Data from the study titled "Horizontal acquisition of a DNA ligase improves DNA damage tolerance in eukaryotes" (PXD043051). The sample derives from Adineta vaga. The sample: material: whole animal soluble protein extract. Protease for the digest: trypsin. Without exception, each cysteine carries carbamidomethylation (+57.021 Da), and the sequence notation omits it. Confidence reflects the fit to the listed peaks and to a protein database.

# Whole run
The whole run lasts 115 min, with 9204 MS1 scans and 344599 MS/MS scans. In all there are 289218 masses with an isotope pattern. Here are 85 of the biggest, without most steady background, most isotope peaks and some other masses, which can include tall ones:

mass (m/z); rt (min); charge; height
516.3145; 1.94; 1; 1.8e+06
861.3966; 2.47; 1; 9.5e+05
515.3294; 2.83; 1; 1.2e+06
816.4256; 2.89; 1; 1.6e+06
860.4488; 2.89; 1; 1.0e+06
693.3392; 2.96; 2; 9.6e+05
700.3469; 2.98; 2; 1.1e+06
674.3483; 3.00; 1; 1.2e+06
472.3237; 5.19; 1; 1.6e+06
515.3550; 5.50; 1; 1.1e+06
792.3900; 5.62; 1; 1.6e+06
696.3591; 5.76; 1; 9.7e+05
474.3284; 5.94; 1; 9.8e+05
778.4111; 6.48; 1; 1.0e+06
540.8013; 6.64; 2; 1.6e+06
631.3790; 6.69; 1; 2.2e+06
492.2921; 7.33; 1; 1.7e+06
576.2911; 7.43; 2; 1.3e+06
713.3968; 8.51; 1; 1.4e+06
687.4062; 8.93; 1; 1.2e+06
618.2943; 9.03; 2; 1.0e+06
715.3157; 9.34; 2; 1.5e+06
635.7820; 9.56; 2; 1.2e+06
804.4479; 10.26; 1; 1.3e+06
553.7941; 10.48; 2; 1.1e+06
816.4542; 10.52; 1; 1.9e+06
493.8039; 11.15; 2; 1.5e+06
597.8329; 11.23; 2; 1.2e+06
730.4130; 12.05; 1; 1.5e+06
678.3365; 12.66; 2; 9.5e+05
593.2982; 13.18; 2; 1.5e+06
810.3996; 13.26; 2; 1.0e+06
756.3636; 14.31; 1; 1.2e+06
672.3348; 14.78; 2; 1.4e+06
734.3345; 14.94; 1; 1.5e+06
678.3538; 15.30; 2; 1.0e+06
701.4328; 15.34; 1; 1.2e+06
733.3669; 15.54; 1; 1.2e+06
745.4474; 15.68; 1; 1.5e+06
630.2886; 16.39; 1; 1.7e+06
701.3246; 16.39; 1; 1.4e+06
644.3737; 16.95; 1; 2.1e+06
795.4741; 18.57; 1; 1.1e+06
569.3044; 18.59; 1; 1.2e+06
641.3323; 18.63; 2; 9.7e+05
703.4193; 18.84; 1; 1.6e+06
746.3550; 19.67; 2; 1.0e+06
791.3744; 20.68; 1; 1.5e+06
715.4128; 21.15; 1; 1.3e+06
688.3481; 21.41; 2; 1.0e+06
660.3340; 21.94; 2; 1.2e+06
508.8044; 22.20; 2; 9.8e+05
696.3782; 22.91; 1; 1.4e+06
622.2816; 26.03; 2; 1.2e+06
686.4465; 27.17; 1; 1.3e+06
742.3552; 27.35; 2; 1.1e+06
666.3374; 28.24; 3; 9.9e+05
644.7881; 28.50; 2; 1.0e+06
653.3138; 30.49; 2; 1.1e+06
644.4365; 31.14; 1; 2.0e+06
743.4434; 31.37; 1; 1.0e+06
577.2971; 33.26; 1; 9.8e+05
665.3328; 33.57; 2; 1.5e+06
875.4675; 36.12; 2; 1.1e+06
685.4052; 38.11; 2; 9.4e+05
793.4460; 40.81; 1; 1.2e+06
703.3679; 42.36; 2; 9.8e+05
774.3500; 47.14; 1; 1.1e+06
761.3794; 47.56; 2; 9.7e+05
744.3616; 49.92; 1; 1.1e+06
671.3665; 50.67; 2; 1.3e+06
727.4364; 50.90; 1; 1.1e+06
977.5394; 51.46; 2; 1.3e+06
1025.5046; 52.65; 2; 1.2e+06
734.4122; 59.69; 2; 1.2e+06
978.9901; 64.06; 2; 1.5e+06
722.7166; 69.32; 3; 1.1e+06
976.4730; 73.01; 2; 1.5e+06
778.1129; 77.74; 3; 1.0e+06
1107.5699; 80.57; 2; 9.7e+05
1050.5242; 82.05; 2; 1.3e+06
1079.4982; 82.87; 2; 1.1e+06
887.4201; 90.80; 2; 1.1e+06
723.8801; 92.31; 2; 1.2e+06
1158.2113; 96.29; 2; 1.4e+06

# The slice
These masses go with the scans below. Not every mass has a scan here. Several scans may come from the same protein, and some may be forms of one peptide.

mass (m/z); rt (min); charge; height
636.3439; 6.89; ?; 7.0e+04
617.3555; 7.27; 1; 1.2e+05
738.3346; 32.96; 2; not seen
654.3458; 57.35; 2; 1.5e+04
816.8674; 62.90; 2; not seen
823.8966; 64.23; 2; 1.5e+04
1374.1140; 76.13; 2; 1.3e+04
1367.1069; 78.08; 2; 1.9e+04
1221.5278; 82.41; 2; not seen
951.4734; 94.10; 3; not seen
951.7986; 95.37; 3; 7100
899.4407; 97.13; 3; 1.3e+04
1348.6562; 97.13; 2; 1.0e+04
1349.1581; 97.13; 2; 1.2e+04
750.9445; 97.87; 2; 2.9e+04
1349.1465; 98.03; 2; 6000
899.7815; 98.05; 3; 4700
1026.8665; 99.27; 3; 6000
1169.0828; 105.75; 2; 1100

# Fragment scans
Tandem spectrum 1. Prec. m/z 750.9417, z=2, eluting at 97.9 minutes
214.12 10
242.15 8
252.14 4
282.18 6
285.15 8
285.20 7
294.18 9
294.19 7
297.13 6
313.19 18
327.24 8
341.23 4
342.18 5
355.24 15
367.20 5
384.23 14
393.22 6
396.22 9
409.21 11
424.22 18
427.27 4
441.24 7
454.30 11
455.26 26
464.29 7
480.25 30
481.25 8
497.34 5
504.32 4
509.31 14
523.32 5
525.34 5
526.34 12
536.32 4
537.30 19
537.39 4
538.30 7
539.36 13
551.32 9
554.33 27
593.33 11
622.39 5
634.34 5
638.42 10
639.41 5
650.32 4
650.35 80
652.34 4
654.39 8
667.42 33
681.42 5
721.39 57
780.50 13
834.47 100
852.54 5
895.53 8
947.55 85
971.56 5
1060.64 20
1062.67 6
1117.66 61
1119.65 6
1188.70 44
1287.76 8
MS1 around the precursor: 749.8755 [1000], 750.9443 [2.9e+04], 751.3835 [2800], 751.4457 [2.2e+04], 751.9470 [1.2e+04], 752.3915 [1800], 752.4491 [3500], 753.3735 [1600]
Candidate: VNVAGIILAGLADFK
Match confidence: very high
Protein: Eukaryotic peptide chain release factor subunit 1 (EDS130_LOCUS3269, A0A813QQ28, Adineta ricciae)
Explained peaks:
m/z 294.18: y2
m/z 409.21: y3
m/z 480.25: y4
m/z 593.33: y5
m/z 650.35: y6
m/z 721.39: y7
m/z 834.47: y8
m/z 947.55: y9
m/z 1060.64: y10
m/z 1117.66: y11
m/z 1188.70: y12
m/z 1287.76: y13
m/z 214.12: b2
m/z 313.19: b3
m/z 384.23: b4
m/z 441.24: b5
m/z 554.33: b6
m/z 667.42: b7
m/z 780.50: b8
m/z 367.20: b4-NH3
m/z 424.22: b5-NH3
m/z 536.32: b6-H2O
m/z 537.30: b6-NH3
m/z 526.34: a6
m/z 242.15: internal-AGI
m/z 342.18: internal-NVAG
m/z 355.24: internal-AGII

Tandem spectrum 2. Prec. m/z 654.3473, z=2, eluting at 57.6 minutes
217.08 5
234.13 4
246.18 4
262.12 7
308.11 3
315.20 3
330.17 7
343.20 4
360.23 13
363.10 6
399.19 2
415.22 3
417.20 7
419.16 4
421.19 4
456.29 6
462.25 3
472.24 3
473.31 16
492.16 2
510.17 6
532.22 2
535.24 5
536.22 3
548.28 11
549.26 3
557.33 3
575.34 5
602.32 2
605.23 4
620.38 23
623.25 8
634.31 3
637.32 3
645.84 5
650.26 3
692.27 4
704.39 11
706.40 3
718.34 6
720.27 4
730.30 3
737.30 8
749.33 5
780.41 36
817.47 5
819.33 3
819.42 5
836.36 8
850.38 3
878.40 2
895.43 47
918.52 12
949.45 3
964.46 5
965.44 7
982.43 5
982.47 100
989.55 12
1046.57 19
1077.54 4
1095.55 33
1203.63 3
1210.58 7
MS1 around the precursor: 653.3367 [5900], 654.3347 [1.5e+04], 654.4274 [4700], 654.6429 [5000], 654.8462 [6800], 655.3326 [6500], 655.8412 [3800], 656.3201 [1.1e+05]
Candidate: NFGATLEIVTDK
Match confidence: very high
Protein: Eukaryotic peptide chain release factor subunit 1 (EDS130_LOCUS3269, A0A813QQ28, Adineta ricciae)
Explained peaks:
m/z 462.25: y4
m/z 575.34: y5
m/z 704.39: y6
m/z 817.47: y7
m/z 918.52: y8
m/z 989.55: y9
m/z 262.12: b2
m/z 1046.57: b10
m/z 557.33: y5-H2O
m/z 234.13: a2
m/z 645.84: prec-NH3 2+

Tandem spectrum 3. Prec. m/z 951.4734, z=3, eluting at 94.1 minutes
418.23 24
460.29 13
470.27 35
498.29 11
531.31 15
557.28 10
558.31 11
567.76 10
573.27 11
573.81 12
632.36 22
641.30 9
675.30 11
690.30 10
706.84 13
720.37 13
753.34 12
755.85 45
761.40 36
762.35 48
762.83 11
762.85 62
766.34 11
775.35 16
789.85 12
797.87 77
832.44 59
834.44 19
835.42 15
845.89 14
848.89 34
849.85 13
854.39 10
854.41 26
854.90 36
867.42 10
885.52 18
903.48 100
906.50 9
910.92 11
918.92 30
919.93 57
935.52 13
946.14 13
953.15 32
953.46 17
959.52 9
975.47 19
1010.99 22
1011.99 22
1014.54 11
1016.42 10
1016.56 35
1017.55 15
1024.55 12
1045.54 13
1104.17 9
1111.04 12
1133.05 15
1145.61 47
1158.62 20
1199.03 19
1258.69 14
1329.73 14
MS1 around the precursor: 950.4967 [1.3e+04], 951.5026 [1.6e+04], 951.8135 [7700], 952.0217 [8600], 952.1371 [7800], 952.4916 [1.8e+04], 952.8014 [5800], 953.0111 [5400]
Candidate: RVDVSYGGENGFNQAIELAAETLGDVK
Match confidence: very high
Protein: Eukaryotic peptide chain release factor subunit 1 (EDS130_LOCUS3269, A0A813QQ28, Adineta ricciae)
Explained peaks:
m/z 418.23: y4
m/z 531.31: y5
m/z 632.36: y6
m/z 761.40: y7
m/z 832.44: y8
m/z 903.48: y9
m/z 1016.56: y10
m/z 1145.61: y11
m/z 1258.69: y12
m/z 1329.73: y13
m/z 470.27: b4
m/z 720.37: b6
m/z 567.76: b11 2+
m/z 641.30: b12 2+
m/z 762.35: b14 2+
m/z 797.87: b15 2+
m/z 854.41: b16 2+
m/z 918.92: b17 2+
m/z 975.47: b18 2+
m/z 1010.99: b19 2+
m/z 1111.04: b21 2+
m/z 753.34: b14-H2O 2+
m/z 845.89: b16-NH3 2+
m/z 762.85: b14 2+ isotope

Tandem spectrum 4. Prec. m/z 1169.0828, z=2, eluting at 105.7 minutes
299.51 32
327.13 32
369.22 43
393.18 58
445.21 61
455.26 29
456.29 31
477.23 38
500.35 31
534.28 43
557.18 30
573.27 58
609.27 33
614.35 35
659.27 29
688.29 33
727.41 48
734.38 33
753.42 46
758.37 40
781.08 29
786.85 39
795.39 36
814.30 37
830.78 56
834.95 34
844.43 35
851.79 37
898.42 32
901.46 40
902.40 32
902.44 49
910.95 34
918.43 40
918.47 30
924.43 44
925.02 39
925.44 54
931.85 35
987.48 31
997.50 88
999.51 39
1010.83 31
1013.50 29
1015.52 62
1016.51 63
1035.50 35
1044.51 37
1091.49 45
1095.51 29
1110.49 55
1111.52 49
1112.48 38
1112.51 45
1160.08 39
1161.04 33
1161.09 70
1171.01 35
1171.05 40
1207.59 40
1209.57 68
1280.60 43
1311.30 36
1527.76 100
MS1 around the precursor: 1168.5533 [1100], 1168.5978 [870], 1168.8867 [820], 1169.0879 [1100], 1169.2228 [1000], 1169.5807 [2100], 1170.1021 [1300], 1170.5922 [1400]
Candidate: not identified

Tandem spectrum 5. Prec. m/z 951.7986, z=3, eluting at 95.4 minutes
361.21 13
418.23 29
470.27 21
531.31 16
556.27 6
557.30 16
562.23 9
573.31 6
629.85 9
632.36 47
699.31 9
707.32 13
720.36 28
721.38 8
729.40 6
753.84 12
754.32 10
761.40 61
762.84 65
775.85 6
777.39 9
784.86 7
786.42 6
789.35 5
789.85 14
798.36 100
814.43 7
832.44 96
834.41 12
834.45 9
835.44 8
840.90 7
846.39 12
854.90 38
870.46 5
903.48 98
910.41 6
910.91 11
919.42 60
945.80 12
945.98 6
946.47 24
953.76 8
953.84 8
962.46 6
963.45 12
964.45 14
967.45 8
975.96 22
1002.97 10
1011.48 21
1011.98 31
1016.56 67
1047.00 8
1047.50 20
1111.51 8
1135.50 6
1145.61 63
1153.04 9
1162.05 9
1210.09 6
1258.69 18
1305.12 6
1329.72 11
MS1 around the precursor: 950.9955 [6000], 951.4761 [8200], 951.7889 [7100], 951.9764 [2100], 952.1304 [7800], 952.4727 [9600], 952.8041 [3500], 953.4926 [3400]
Candidate: RVDVSYGGEDGFNQAIELAAETLGDVK
Match confidence: very high
Protein: Eukaryotic peptide chain release factor subunit 1 (EDS130_LOCUS3269, A0A813QQ28, Adineta ricciae) (or a close relative)
Explained peaks:
m/z 361.21: y3
m/z 418.23: y4
m/z 531.31: y5
m/z 632.36: y6
m/z 761.40: y7
m/z 832.44: y8
m/z 903.48: y9
m/z 1016.56: y10
m/z 1145.61: y11
m/z 573.31: y11 2+
m/z 1258.69: y12
m/z 629.85: y12 2+
m/z 1329.72: y13
m/z 729.40: y14 2+
m/z 786.42: y15 2+
m/z 945.98: y18 2+
m/z 470.27: b4
m/z 557.30: b5
m/z 720.36: b6
m/z 777.39: b7
m/z 834.41: b8
m/z 963.45: b9
m/z 1135.50: b11
m/z 762.84: b14 2+
m/z 798.36: b15 2+
m/z 854.90: b16 2+
m/z 919.42: b17 2+
m/z 975.96: b18 2+
m/z 1011.48: b19 2+
m/z 1047.00: b20 2+
m/z 1162.05: b22 2+
m/z 814.43: y8-H2O
m/z 753.84: b14-H2O 2+
m/z 754.32: b14-NH3 2+
m/z 789.35: b15-H2O 2+
m/z 789.85: b15-NH3 2+
m/z 846.39: b16-NH3 2+
m/z 910.41: b17-H2O 2+
m/z 910.91: b17-NH3 2+
m/z 967.45: b18-NH3 2+
m/z 1002.97: b19-NH3 2+
m/z 1153.04: b22-H2O 2+
m/z 1210.09: b23-NH3 2+
m/z 945.80: prec-H2O 3+
m/z 964.45: b9 isotope
m/z 1011.98: b19 2+ isotope

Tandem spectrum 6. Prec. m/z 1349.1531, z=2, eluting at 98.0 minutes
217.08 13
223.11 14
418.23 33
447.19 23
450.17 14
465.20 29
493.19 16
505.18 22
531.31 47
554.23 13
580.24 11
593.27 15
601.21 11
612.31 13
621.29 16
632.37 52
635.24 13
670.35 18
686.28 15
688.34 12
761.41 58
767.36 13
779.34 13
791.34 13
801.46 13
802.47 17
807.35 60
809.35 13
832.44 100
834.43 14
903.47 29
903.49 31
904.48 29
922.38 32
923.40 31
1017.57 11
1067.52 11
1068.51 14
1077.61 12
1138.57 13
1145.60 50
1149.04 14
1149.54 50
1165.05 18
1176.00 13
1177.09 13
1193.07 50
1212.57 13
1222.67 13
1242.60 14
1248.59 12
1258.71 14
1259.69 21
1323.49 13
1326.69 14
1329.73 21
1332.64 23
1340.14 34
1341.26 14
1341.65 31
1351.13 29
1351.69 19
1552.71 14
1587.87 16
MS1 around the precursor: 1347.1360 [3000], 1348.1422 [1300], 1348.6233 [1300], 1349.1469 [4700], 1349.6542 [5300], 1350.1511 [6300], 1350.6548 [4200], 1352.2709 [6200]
Compared with scan 5, this peptide measures about 156.08 Da lighter. Shared peaks include scan 5's y5, y6, y7, y8, y9, y11, y12 and y13. Shifted by that mass: scan 5's b7 to 621.29 (b6 here).
Candidate: VDVSYGGEDGFNQAIELAAETLGDVK
Match confidence: very high
Protein: Eukaryotic peptide chain release factor subunit 1 (EDS130_LOCUS3269, A0A813QQ28, Adineta ricciae) (or a close relative)
Explained peaks:
m/z 418.23: y4
m/z 531.31: y5
m/z 632.37: y6
m/z 761.41: y7
m/z 832.44: y8
m/z 903.47: y9
m/z 1145.60: y11
m/z 1258.71: y12
m/z 1329.73: y13
m/z 1067.52: y21 2+
m/z 1149.04: y22 2+
m/z 621.29: b6
m/z 807.35: b8
m/z 922.38: b9
m/z 1552.71: b15
m/z 1340.14: prec-H2O 2+
m/z 465.20: internal-DVSY

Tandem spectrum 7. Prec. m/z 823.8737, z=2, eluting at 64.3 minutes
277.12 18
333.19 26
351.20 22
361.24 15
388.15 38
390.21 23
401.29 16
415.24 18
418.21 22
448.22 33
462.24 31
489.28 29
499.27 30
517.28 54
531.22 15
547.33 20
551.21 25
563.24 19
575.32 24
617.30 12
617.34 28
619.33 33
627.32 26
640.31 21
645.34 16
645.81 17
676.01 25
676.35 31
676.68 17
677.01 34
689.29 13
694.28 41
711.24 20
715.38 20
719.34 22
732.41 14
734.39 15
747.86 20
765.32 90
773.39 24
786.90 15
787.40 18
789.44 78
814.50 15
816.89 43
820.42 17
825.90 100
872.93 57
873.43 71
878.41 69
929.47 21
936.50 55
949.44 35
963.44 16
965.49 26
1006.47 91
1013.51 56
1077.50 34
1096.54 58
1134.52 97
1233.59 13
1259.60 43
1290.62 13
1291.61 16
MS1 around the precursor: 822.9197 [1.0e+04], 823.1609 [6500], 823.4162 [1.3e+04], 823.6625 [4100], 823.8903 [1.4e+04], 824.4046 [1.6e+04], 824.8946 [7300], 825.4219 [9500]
Candidate: none found

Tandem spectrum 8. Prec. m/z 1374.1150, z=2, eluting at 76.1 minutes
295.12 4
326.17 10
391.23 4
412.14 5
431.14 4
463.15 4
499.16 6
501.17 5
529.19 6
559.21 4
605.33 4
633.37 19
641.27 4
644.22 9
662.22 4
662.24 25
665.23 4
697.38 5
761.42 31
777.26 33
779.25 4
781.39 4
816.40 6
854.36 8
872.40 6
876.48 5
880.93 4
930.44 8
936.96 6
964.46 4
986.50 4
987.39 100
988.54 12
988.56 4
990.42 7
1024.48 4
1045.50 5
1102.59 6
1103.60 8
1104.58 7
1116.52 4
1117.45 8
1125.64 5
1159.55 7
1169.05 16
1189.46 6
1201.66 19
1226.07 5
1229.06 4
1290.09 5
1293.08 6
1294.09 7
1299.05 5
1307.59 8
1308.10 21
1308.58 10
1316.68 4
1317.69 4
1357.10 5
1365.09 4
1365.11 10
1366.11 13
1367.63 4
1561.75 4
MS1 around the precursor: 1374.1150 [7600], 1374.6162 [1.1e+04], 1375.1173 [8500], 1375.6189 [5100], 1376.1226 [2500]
Candidate: YKVD[Methyl]LQNLNVDEDAEPIDYSDYD
Match confidence: moderate
Could also be: YK[Methyl]VDLQNLNVDEDAEPIDYSDYD [very low]
Localization is not certain.
Protein: Eukaryotic peptide chain release factor subunit 1 (EDS130_LOCUS3269, A0A813QQ28, Adineta ricciae)
Explained peaks (best match):
m/z 412.14: y3
m/z 499.16: y4
m/z 662.24: y5
m/z 777.26: y6
m/z 987.39: y8
m/z 633.37: b5
m/z 761.42: b6
m/z 988.54: b8
m/z 1102.59: b9
m/z 1201.66: b10
m/z 1316.68: b11
m/z 816.40: b14 2+
m/z 880.93: b15 2+
m/z 1226.07: b21 2+
m/z 1307.59: b22 2+
m/z 644.22: y5-H2O
m/z 872.40: b15-NH3 2+
m/z 1116.52: b19-NH3 2+
m/z 1159.55: b20-H2O 2+
m/z 1365.11: prec-H2O 2+
m/z 326.17: internal-PID
m/z 431.14: internal-DEDA
m/z 529.19: internal-YSDY
m/z 1308.10: b22 2+ isotope
m/z 1317.69: b11 isotope

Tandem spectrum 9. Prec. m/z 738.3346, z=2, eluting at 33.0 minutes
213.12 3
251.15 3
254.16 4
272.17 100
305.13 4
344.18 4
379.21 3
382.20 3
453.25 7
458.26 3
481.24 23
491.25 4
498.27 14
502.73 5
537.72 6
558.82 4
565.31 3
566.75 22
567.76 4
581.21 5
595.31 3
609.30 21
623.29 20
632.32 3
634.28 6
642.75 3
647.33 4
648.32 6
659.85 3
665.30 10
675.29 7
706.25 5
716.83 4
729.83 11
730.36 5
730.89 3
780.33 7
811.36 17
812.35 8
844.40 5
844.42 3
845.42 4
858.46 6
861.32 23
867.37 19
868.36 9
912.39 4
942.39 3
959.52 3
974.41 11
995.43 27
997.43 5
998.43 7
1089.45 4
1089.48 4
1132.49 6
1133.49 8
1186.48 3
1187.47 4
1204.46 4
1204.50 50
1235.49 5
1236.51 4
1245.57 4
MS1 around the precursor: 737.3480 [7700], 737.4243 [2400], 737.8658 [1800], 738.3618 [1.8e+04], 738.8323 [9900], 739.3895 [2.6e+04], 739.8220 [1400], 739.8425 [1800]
Candidate: TELHQSDMFDPR
Match confidence: very high
Protein: Eukaryotic peptide chain release factor subunit 1 (EDS130_LOCUS3269, A0A813QQ28, Adineta ricciae)
Explained peaks:
m/z 272.17: y2
m/z 665.30: y5
m/z 780.33: y6
m/z 867.37: y7
m/z 995.43: y8
m/z 1132.49: y9
m/z 566.75: y9 2+
m/z 1245.57: y10
m/z 623.29: y10 2+
m/z 344.18: b3
m/z 481.24: b4
m/z 609.30: b5
m/z 811.36: b7
m/z 942.39: b8
m/z 1089.48: b9
m/z 1204.50: b10
m/z 254.16: y2-H2O
m/z 1186.48: b10-H2O
m/z 1187.47: b10-NH3
m/z 642.75: b11-NH3 2+
m/z 453.25: a4
m/z 729.83: prec-NH3 2+
m/z 379.21: internal-LHQ
m/z 1133.49: y9 isotope

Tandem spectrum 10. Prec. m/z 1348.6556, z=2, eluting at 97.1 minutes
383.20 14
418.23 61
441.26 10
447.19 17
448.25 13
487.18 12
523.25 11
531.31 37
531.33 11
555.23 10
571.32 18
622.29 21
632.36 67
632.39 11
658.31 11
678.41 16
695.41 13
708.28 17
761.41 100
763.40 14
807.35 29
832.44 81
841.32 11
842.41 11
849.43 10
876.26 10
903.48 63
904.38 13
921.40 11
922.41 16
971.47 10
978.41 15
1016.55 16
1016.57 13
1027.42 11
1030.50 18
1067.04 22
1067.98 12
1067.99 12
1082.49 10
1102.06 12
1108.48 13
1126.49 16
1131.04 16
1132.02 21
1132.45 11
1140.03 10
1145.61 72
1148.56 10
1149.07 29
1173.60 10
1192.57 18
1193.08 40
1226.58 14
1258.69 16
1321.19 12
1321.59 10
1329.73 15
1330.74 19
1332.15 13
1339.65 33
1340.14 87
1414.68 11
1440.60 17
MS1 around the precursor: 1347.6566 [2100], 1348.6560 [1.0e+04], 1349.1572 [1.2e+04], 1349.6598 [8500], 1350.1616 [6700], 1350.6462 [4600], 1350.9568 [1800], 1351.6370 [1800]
Relative to scan 3, this peptide measures about 156.10 Da lighter. The peaks in common include scan 3's y6, y7, y8, y9, y10, y11, y12 and y13.
Candidate: VDVSYGGENGFNQAIELAAETLGDVK
Match confidence: very high
Protein: Eukaryotic peptide chain release factor subunit 1 (EDS130_LOCUS3269, A0A813QQ28, Adineta ricciae)
Explained peaks:
m/z 418.23: y4
m/z 531.31: y5
m/z 632.36: y6
m/z 761.41: y7
m/z 832.44: y8
m/z 903.48: y9
m/z 1016.55: y10
m/z 1145.61: y11
m/z 1258.69: y12
m/z 1329.73: y13
m/z 1067.04: y21 2+
m/z 1148.56: y22 2+
m/z 807.35: b8
m/z 921.40: b9
m/z 978.41: b10
m/z 1140.03: y22-NH3 2+
m/z 383.20: b4-H2O
m/z 904.38: b9-NH3
m/z 1339.65: prec-H2O 2+
m/z 1340.14: prec-NH3 2+
m/z 1330.74: y13 isotope

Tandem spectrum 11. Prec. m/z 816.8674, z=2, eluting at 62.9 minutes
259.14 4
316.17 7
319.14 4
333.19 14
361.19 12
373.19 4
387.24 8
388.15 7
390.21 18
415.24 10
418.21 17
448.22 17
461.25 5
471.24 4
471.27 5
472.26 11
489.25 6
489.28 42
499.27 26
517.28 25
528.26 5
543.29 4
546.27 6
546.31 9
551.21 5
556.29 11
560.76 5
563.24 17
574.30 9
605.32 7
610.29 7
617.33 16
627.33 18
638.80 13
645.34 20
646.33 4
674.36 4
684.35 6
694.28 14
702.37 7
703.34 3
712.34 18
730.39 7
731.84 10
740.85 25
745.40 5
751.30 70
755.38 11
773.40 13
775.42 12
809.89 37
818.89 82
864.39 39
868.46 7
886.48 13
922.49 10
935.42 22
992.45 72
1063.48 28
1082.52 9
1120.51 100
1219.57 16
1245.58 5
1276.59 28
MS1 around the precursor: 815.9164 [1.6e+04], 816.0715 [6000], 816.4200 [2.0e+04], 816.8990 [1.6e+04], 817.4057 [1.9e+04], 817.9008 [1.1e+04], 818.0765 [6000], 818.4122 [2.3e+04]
Candidate: DSGQYCFGIDETLK
Match confidence: high
Protein: Eukaryotic peptide chain release factor subunit 1 (EDS130_LOCUS3269, A0A813QQ28, Adineta ricciae)
Explained peaks:
m/z 605.32: y5
m/z 775.42: y7
m/z 922.49: y8
m/z 1082.52: y9
m/z 1245.58: y10
m/z 388.15: b4
m/z 551.21: b5

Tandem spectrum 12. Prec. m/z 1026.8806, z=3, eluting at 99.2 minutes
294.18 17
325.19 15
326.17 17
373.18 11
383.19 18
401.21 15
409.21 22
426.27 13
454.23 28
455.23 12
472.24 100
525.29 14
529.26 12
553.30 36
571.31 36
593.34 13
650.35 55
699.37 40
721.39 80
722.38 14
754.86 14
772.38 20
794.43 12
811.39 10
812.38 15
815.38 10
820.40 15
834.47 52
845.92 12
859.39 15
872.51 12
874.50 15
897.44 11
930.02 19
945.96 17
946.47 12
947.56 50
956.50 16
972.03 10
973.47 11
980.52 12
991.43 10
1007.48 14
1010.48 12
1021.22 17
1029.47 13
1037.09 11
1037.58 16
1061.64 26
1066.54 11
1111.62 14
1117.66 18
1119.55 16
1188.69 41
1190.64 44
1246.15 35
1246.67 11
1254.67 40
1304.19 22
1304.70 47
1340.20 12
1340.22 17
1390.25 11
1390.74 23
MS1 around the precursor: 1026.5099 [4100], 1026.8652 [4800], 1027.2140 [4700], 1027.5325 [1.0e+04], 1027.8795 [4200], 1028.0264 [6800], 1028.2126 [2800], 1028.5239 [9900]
Against scan 1, this peptide measures about 1577.75 Da heavier. Recurring here: that scan's y3, y5, y6, y7, y8, y9, y11 and y12.
Candidate: VAETAVQCFITDDKVNVAGIILAGLADFK
Match confidence: very high
Protein: Eukaryotic peptide chain release factor subunit 1 (EDS130_LOCUS3269, A0A813QQ28, Adineta ricciae)
Explained peaks:
m/z 294.18: y2
m/z 409.21: y3
m/z 593.34: y5
m/z 650.35: y6
m/z 721.39: y7
m/z 834.47: y8
m/z 947.56: y9
m/z 1117.66: y11
m/z 1188.69: y12
m/z 872.51: y17 2+
m/z 930.02: y18 2+
m/z 1037.09: y20 2+
m/z 1190.64: y22 2+
m/z 1254.67: y23 2+
m/z 1304.19: y24 2+
m/z 1390.25: y26 2+
m/z 401.21: b4
m/z 472.24: b5
m/z 571.31: b6
m/z 699.37: b7
m/z 859.39: b8
m/z 1119.55: b10
m/z 945.96: b17 2+
m/z 1066.54: b20 2+
m/z 972.03: y19-NH3 2+
m/z 1246.15: y23-NH3 2+
m/z 383.19: b4-H2O
m/z 454.23: b5-H2O
m/z 553.30: b6-H2O
m/z 1021.22: prec-NH3 3+
m/z 1304.70: y24 2+ isotope
m/z 1390.74: y26 2+ isotope

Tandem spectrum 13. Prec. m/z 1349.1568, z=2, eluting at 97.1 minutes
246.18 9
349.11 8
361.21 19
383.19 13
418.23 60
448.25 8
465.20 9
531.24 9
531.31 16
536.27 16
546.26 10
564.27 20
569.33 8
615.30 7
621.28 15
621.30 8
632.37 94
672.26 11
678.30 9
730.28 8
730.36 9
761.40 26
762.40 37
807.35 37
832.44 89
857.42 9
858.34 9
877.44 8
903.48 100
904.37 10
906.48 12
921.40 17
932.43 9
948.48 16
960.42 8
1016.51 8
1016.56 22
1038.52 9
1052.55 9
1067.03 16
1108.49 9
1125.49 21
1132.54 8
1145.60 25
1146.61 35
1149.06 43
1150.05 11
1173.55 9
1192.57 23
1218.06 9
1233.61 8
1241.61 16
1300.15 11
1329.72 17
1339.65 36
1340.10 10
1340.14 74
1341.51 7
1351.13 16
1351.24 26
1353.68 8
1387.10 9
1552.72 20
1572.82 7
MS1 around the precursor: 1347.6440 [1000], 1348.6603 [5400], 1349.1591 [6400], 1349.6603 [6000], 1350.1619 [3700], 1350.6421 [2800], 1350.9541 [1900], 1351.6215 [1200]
Candidate: VDVSYGGENGFNQAIELAAETLGDVK picked at isotope +1
Match confidence: high
Could also be: VDVSYGGEDGFNQAIELAAETLGDVK [very low]
Another sequence also explains some of the peaks.
Protein: Eukaryotic peptide chain release factor subunit 1 (EDS130_LOCUS3269, A0A813QQ28, Adineta ricciae)
Explained peaks (best match):
m/z 246.18: y2
m/z 361.21: y3
m/z 418.23: y4
m/z 531.31: y5
m/z 632.37: y6
m/z 761.40: y7
m/z 832.44: y8
m/z 903.48: y9
m/z 1016.56: y10
m/z 1145.60: y11
m/z 1329.72: y13
m/z 1038.52: y20 2+
m/z 1067.03: y21 2+
m/z 1241.61: y24 2+
m/z 564.27: b5
m/z 621.28: b6
m/z 678.30: b7
m/z 807.35: b8
m/z 921.40: b9
m/z 1125.49: b11
m/z 383.19: b4-H2O
m/z 546.26: b5-H2O
m/z 904.37: b9-NH3
m/z 960.42: b10-H2O
m/z 536.27: a5
m/z 1339.65: prec-H2O 2+
m/z 1340.14: prec-NH3 2+
m/z 465.20: internal-DVSY
m/z 762.40: y7 isotope
m/z 1146.61: y11 isotope

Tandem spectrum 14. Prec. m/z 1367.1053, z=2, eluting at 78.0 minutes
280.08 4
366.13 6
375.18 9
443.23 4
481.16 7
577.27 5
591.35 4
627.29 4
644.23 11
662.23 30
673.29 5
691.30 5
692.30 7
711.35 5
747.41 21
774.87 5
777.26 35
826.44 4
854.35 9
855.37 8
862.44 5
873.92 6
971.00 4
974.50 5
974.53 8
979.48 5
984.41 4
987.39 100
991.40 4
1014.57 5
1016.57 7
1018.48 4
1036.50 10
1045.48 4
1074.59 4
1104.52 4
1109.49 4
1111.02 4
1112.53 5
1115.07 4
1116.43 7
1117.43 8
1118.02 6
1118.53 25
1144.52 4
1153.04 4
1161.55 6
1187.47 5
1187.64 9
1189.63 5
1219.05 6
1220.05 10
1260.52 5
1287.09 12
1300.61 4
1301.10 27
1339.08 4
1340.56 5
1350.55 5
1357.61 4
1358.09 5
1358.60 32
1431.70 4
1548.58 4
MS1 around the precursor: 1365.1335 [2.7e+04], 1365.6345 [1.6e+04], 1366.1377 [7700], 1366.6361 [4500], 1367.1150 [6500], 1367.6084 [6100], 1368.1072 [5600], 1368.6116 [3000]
Candidate: YKVDLQNLNVDEDAEPIDYSDYD
Match confidence: very high
Protein: Eukaryotic peptide chain release factor subunit 1 (EDS130_LOCUS3269, A0A813QQ28, Adineta ricciae)
Explained peaks:
m/z 662.23: y5
m/z 777.26: y6
m/z 987.39: y8
m/z 1116.43: y9
m/z 1187.47: y10
m/z 747.41: b6
m/z 974.53: b8
m/z 1187.64: b10
m/z 1431.70: b12
m/z 873.92: b15 2+
m/z 1036.50: b18 2+
m/z 1118.02: b19 2+
m/z 1161.55: b20 2+
m/z 1219.05: b21 2+
m/z 1300.61: b22 2+
m/z 481.16: y4-H2O
m/z 644.23: y5-H2O
m/z 1153.04: b20-NH3 2+
m/z 1358.09: prec-H2O 2+
m/z 1358.60: prec-NH3 2+
m/z 366.13: internal-DYS
m/z 691.30: internal-PIDYSD
m/z 1117.43: y9 isotope

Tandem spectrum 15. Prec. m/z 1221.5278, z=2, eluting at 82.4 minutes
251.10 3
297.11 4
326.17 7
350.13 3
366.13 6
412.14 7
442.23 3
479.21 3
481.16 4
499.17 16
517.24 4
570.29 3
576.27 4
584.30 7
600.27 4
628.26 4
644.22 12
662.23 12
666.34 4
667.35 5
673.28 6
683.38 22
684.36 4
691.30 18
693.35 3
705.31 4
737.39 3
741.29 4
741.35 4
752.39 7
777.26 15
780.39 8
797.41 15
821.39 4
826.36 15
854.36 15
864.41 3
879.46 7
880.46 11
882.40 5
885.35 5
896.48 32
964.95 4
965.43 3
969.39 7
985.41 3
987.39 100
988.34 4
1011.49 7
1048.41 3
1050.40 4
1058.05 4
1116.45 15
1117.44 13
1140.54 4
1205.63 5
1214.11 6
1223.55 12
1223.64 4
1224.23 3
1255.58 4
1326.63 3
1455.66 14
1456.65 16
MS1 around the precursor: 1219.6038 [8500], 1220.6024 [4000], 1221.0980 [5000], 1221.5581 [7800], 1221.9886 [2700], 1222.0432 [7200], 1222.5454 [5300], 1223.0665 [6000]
Compared with scan 14, this peptide measures about 291.15 Da lighter. The peaks in common include scan 14's y5, y6, y8 and y9. Shifted by that mass: scan 14's b8 to 683.38 (b6 here), b10 to 896.48 (b8 here), b12 to 1140.54 (b10 here).
Candidate: VDLQNLNVDEDAEPIDYSDYD
Match confidence: very high
Protein: Eukaryotic peptide chain release factor subunit 1 (EDS130_LOCUS3269, A0A813QQ28, Adineta ricciae)
Explained peaks:
m/z 297.11: y2
m/z 412.14: y3
m/z 499.17: y4
m/z 662.23: y5
m/z 777.26: y6
m/z 987.39: y8
m/z 1116.45: y9
m/z 570.29: b5
m/z 683.38: b6
m/z 797.41: b7
m/z 896.48: b8
m/z 1011.49: b9
m/z 1140.54: b10
m/z 1255.58: b11
m/z 1326.63: b12
m/z 1455.66: b13
m/z 481.16: y4-H2O
m/z 644.22: y5-H2O
m/z 969.39: y8-H2O
m/z 666.34: b6-NH3
m/z 780.39: b7-NH3
m/z 879.46: b8-NH3
m/z 251.10: internal-YS
m/z 326.17: internal-PID
m/z 366.13: internal-DYS
m/z 442.23: internal-LNVD
m/z 479.21: internal-IDYS
m/z 576.27: internal-PIDYS
m/z 691.30: internal-PIDYSD

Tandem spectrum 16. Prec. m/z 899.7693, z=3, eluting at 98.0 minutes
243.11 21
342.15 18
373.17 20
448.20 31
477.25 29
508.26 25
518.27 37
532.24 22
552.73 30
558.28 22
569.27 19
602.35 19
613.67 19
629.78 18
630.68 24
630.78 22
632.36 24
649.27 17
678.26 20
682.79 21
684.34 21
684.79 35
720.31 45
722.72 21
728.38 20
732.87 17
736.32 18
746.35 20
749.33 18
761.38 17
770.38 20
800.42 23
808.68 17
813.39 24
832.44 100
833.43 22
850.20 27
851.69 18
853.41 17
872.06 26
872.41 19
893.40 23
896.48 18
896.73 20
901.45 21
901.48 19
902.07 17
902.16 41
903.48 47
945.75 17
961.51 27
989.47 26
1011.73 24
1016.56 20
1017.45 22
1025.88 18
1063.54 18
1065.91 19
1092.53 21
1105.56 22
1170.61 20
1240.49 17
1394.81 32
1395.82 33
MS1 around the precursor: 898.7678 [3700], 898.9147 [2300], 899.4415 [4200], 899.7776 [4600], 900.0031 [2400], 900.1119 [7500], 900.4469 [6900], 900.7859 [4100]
The same neutral mass as scan 6, at another charge and at about the same time. Shared peaks include scan 6's y6, y8 and y9.
Candidate: VDVSYGGEDGFNQAIELAAETLGDVK
Match confidence: low
Protein: Eukaryotic peptide chain release factor subunit 1 (EDS130_LOCUS3269, A0A813QQ28, Adineta ricciae) (or a close relative), if the peptide is right
Explained peaks:
m/z 632.36: y6
m/z 832.44: y8
m/z 903.48: y9
m/z 1016.56: y10

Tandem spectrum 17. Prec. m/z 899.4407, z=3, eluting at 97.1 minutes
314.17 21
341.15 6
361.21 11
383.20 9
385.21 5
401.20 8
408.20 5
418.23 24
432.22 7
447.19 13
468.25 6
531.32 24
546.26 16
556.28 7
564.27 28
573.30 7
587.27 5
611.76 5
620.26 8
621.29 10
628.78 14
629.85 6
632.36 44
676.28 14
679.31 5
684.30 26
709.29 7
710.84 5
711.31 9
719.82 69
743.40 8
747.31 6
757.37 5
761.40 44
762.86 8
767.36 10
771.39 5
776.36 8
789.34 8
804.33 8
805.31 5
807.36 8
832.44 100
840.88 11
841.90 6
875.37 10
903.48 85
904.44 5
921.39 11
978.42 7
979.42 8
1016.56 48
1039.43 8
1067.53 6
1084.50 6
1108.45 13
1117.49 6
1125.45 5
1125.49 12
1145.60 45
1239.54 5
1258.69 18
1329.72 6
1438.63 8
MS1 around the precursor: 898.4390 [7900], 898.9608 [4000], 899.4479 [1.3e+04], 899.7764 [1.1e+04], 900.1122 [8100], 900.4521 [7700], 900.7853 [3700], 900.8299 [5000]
Same neutral mass as scan 10, in a different charge state and at about the same time. Shared peaks include that scan's y6, y7, y8, y9, y10, y11, y12 and y13.
Candidate: VDVSYGGENGFNQAIELAAETLGDVK
Match confidence: very high
Protein: Eukaryotic peptide chain release factor subunit 1 (EDS130_LOCUS3269, A0A813QQ28, Adineta ricciae)
Explained peaks:
m/z 361.21: y3
m/z 418.23: y4
m/z 531.32: y5
m/z 632.36: y6
m/z 761.40: y7
m/z 832.44: y8
m/z 903.48: y9
m/z 1016.56: y10
m/z 1145.60: y11
m/z 573.30: y11 2+
m/z 1258.69: y12
m/z 629.85: y12 2+
m/z 1329.72: y13
m/z 314.17: b3
m/z 401.20: b4
m/z 564.27: b5
m/z 621.29: b6
m/z 807.36: b8
m/z 921.39: b9
m/z 978.42: b10
m/z 1125.49: b11
m/z 1239.54: b12
m/z 1438.63: b14
m/z 743.40: y7-H2O
m/z 383.20: b4-H2O
m/z 546.26: b5-H2O
m/z 789.34: b8-H2O
m/z 1108.45: b11-NH3
m/z 385.21: internal-ELAA
m/z 979.42: b10 isotope

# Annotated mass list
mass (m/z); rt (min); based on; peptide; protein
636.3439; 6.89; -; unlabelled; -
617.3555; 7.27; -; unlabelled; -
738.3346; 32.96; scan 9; TELHQSDMFDPR; Eukaryotic peptide chain release factor subunit 1 (A0A813QQ28)
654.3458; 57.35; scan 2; NFGATLEIVTDK; Eukaryotic peptide chain release factor subunit 1 (A0A813QQ28)
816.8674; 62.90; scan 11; DSGQYCFGIDETLK; Eukaryotic peptide chain release factor subunit 1 (A0A813QQ28)
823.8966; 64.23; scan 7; unlabelled; -
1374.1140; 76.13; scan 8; YKVD[Methyl]LQNLNVDEDAEPIDYSDYD (site uncertain); Eukaryotic peptide chain release factor subunit 1 (A0A813QQ28)
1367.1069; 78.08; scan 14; YKVDLQNLNVDEDAEPIDYSDYD; Eukaryotic peptide chain release factor subunit 1 (A0A813QQ28)
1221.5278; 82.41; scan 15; VDLQNLNVDEDAEPIDYSDYD; Eukaryotic peptide chain release factor subunit 1 (A0A813QQ28)
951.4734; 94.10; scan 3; RVDVSYGGENGFNQAIELAAETLGDVK; Eukaryotic peptide chain release factor subunit 1 (A0A813QQ28)
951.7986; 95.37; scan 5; RVDVSYGGEDGFNQAIELAAETLGDVK; Eukaryotic peptide chain release factor subunit 1 (A0A813QQ28) (or a close relative)
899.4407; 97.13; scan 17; VDVSYGGENGFNQAIELAAETLGDVK; Eukaryotic peptide chain release factor subunit 1 (A0A813QQ28)
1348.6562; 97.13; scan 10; VDVSYGGENGFNQAIELAAETLGDVK; Eukaryotic peptide chain release factor subunit 1 (A0A813QQ28)
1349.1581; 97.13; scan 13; VDVSYGGENGFNQAIELAAETLGDVK picked at isotope +1; Eukaryotic peptide chain release factor subunit 1 (A0A813QQ28)
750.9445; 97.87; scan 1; VNVAGIILAGLADFK; Eukaryotic peptide chain release factor subunit 1 (A0A813QQ28)
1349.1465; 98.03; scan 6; VDVSYGGEDGFNQAIELAAETLGDVK; Eukaryotic peptide chain release factor subunit 1 (A0A813QQ28) (or a close relative)
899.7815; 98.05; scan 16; VDVSYGGEDGFNQAIELAAETLGDVK (uncertain); Eukaryotic peptide chain release factor subunit 1 (A0A813QQ28) (or a close relative), if the peptide is right
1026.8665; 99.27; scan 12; VAETAVQCFITDDKVNVAGIILAGLADFK; Eukaryotic peptide chain release factor subunit 1 (A0A813QQ28)
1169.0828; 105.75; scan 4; unlabelled; -

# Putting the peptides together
- Scans 1, 2, 3, 5, 6, 8, 9, 10, 11, 12, 13, 14, 15 and 17: 11 peptides of Eukaryotic peptide chain release factor subunit 1 (EDS130_LOCUS3269, A0A813QQ28, Adineta ricciae). These scans cover residues 230-270, 278-304, 322-335, 409-420 and 440-462 of its 462 residues. 2 of the peptides could also come from a close relative. Scan 16 may belong here too.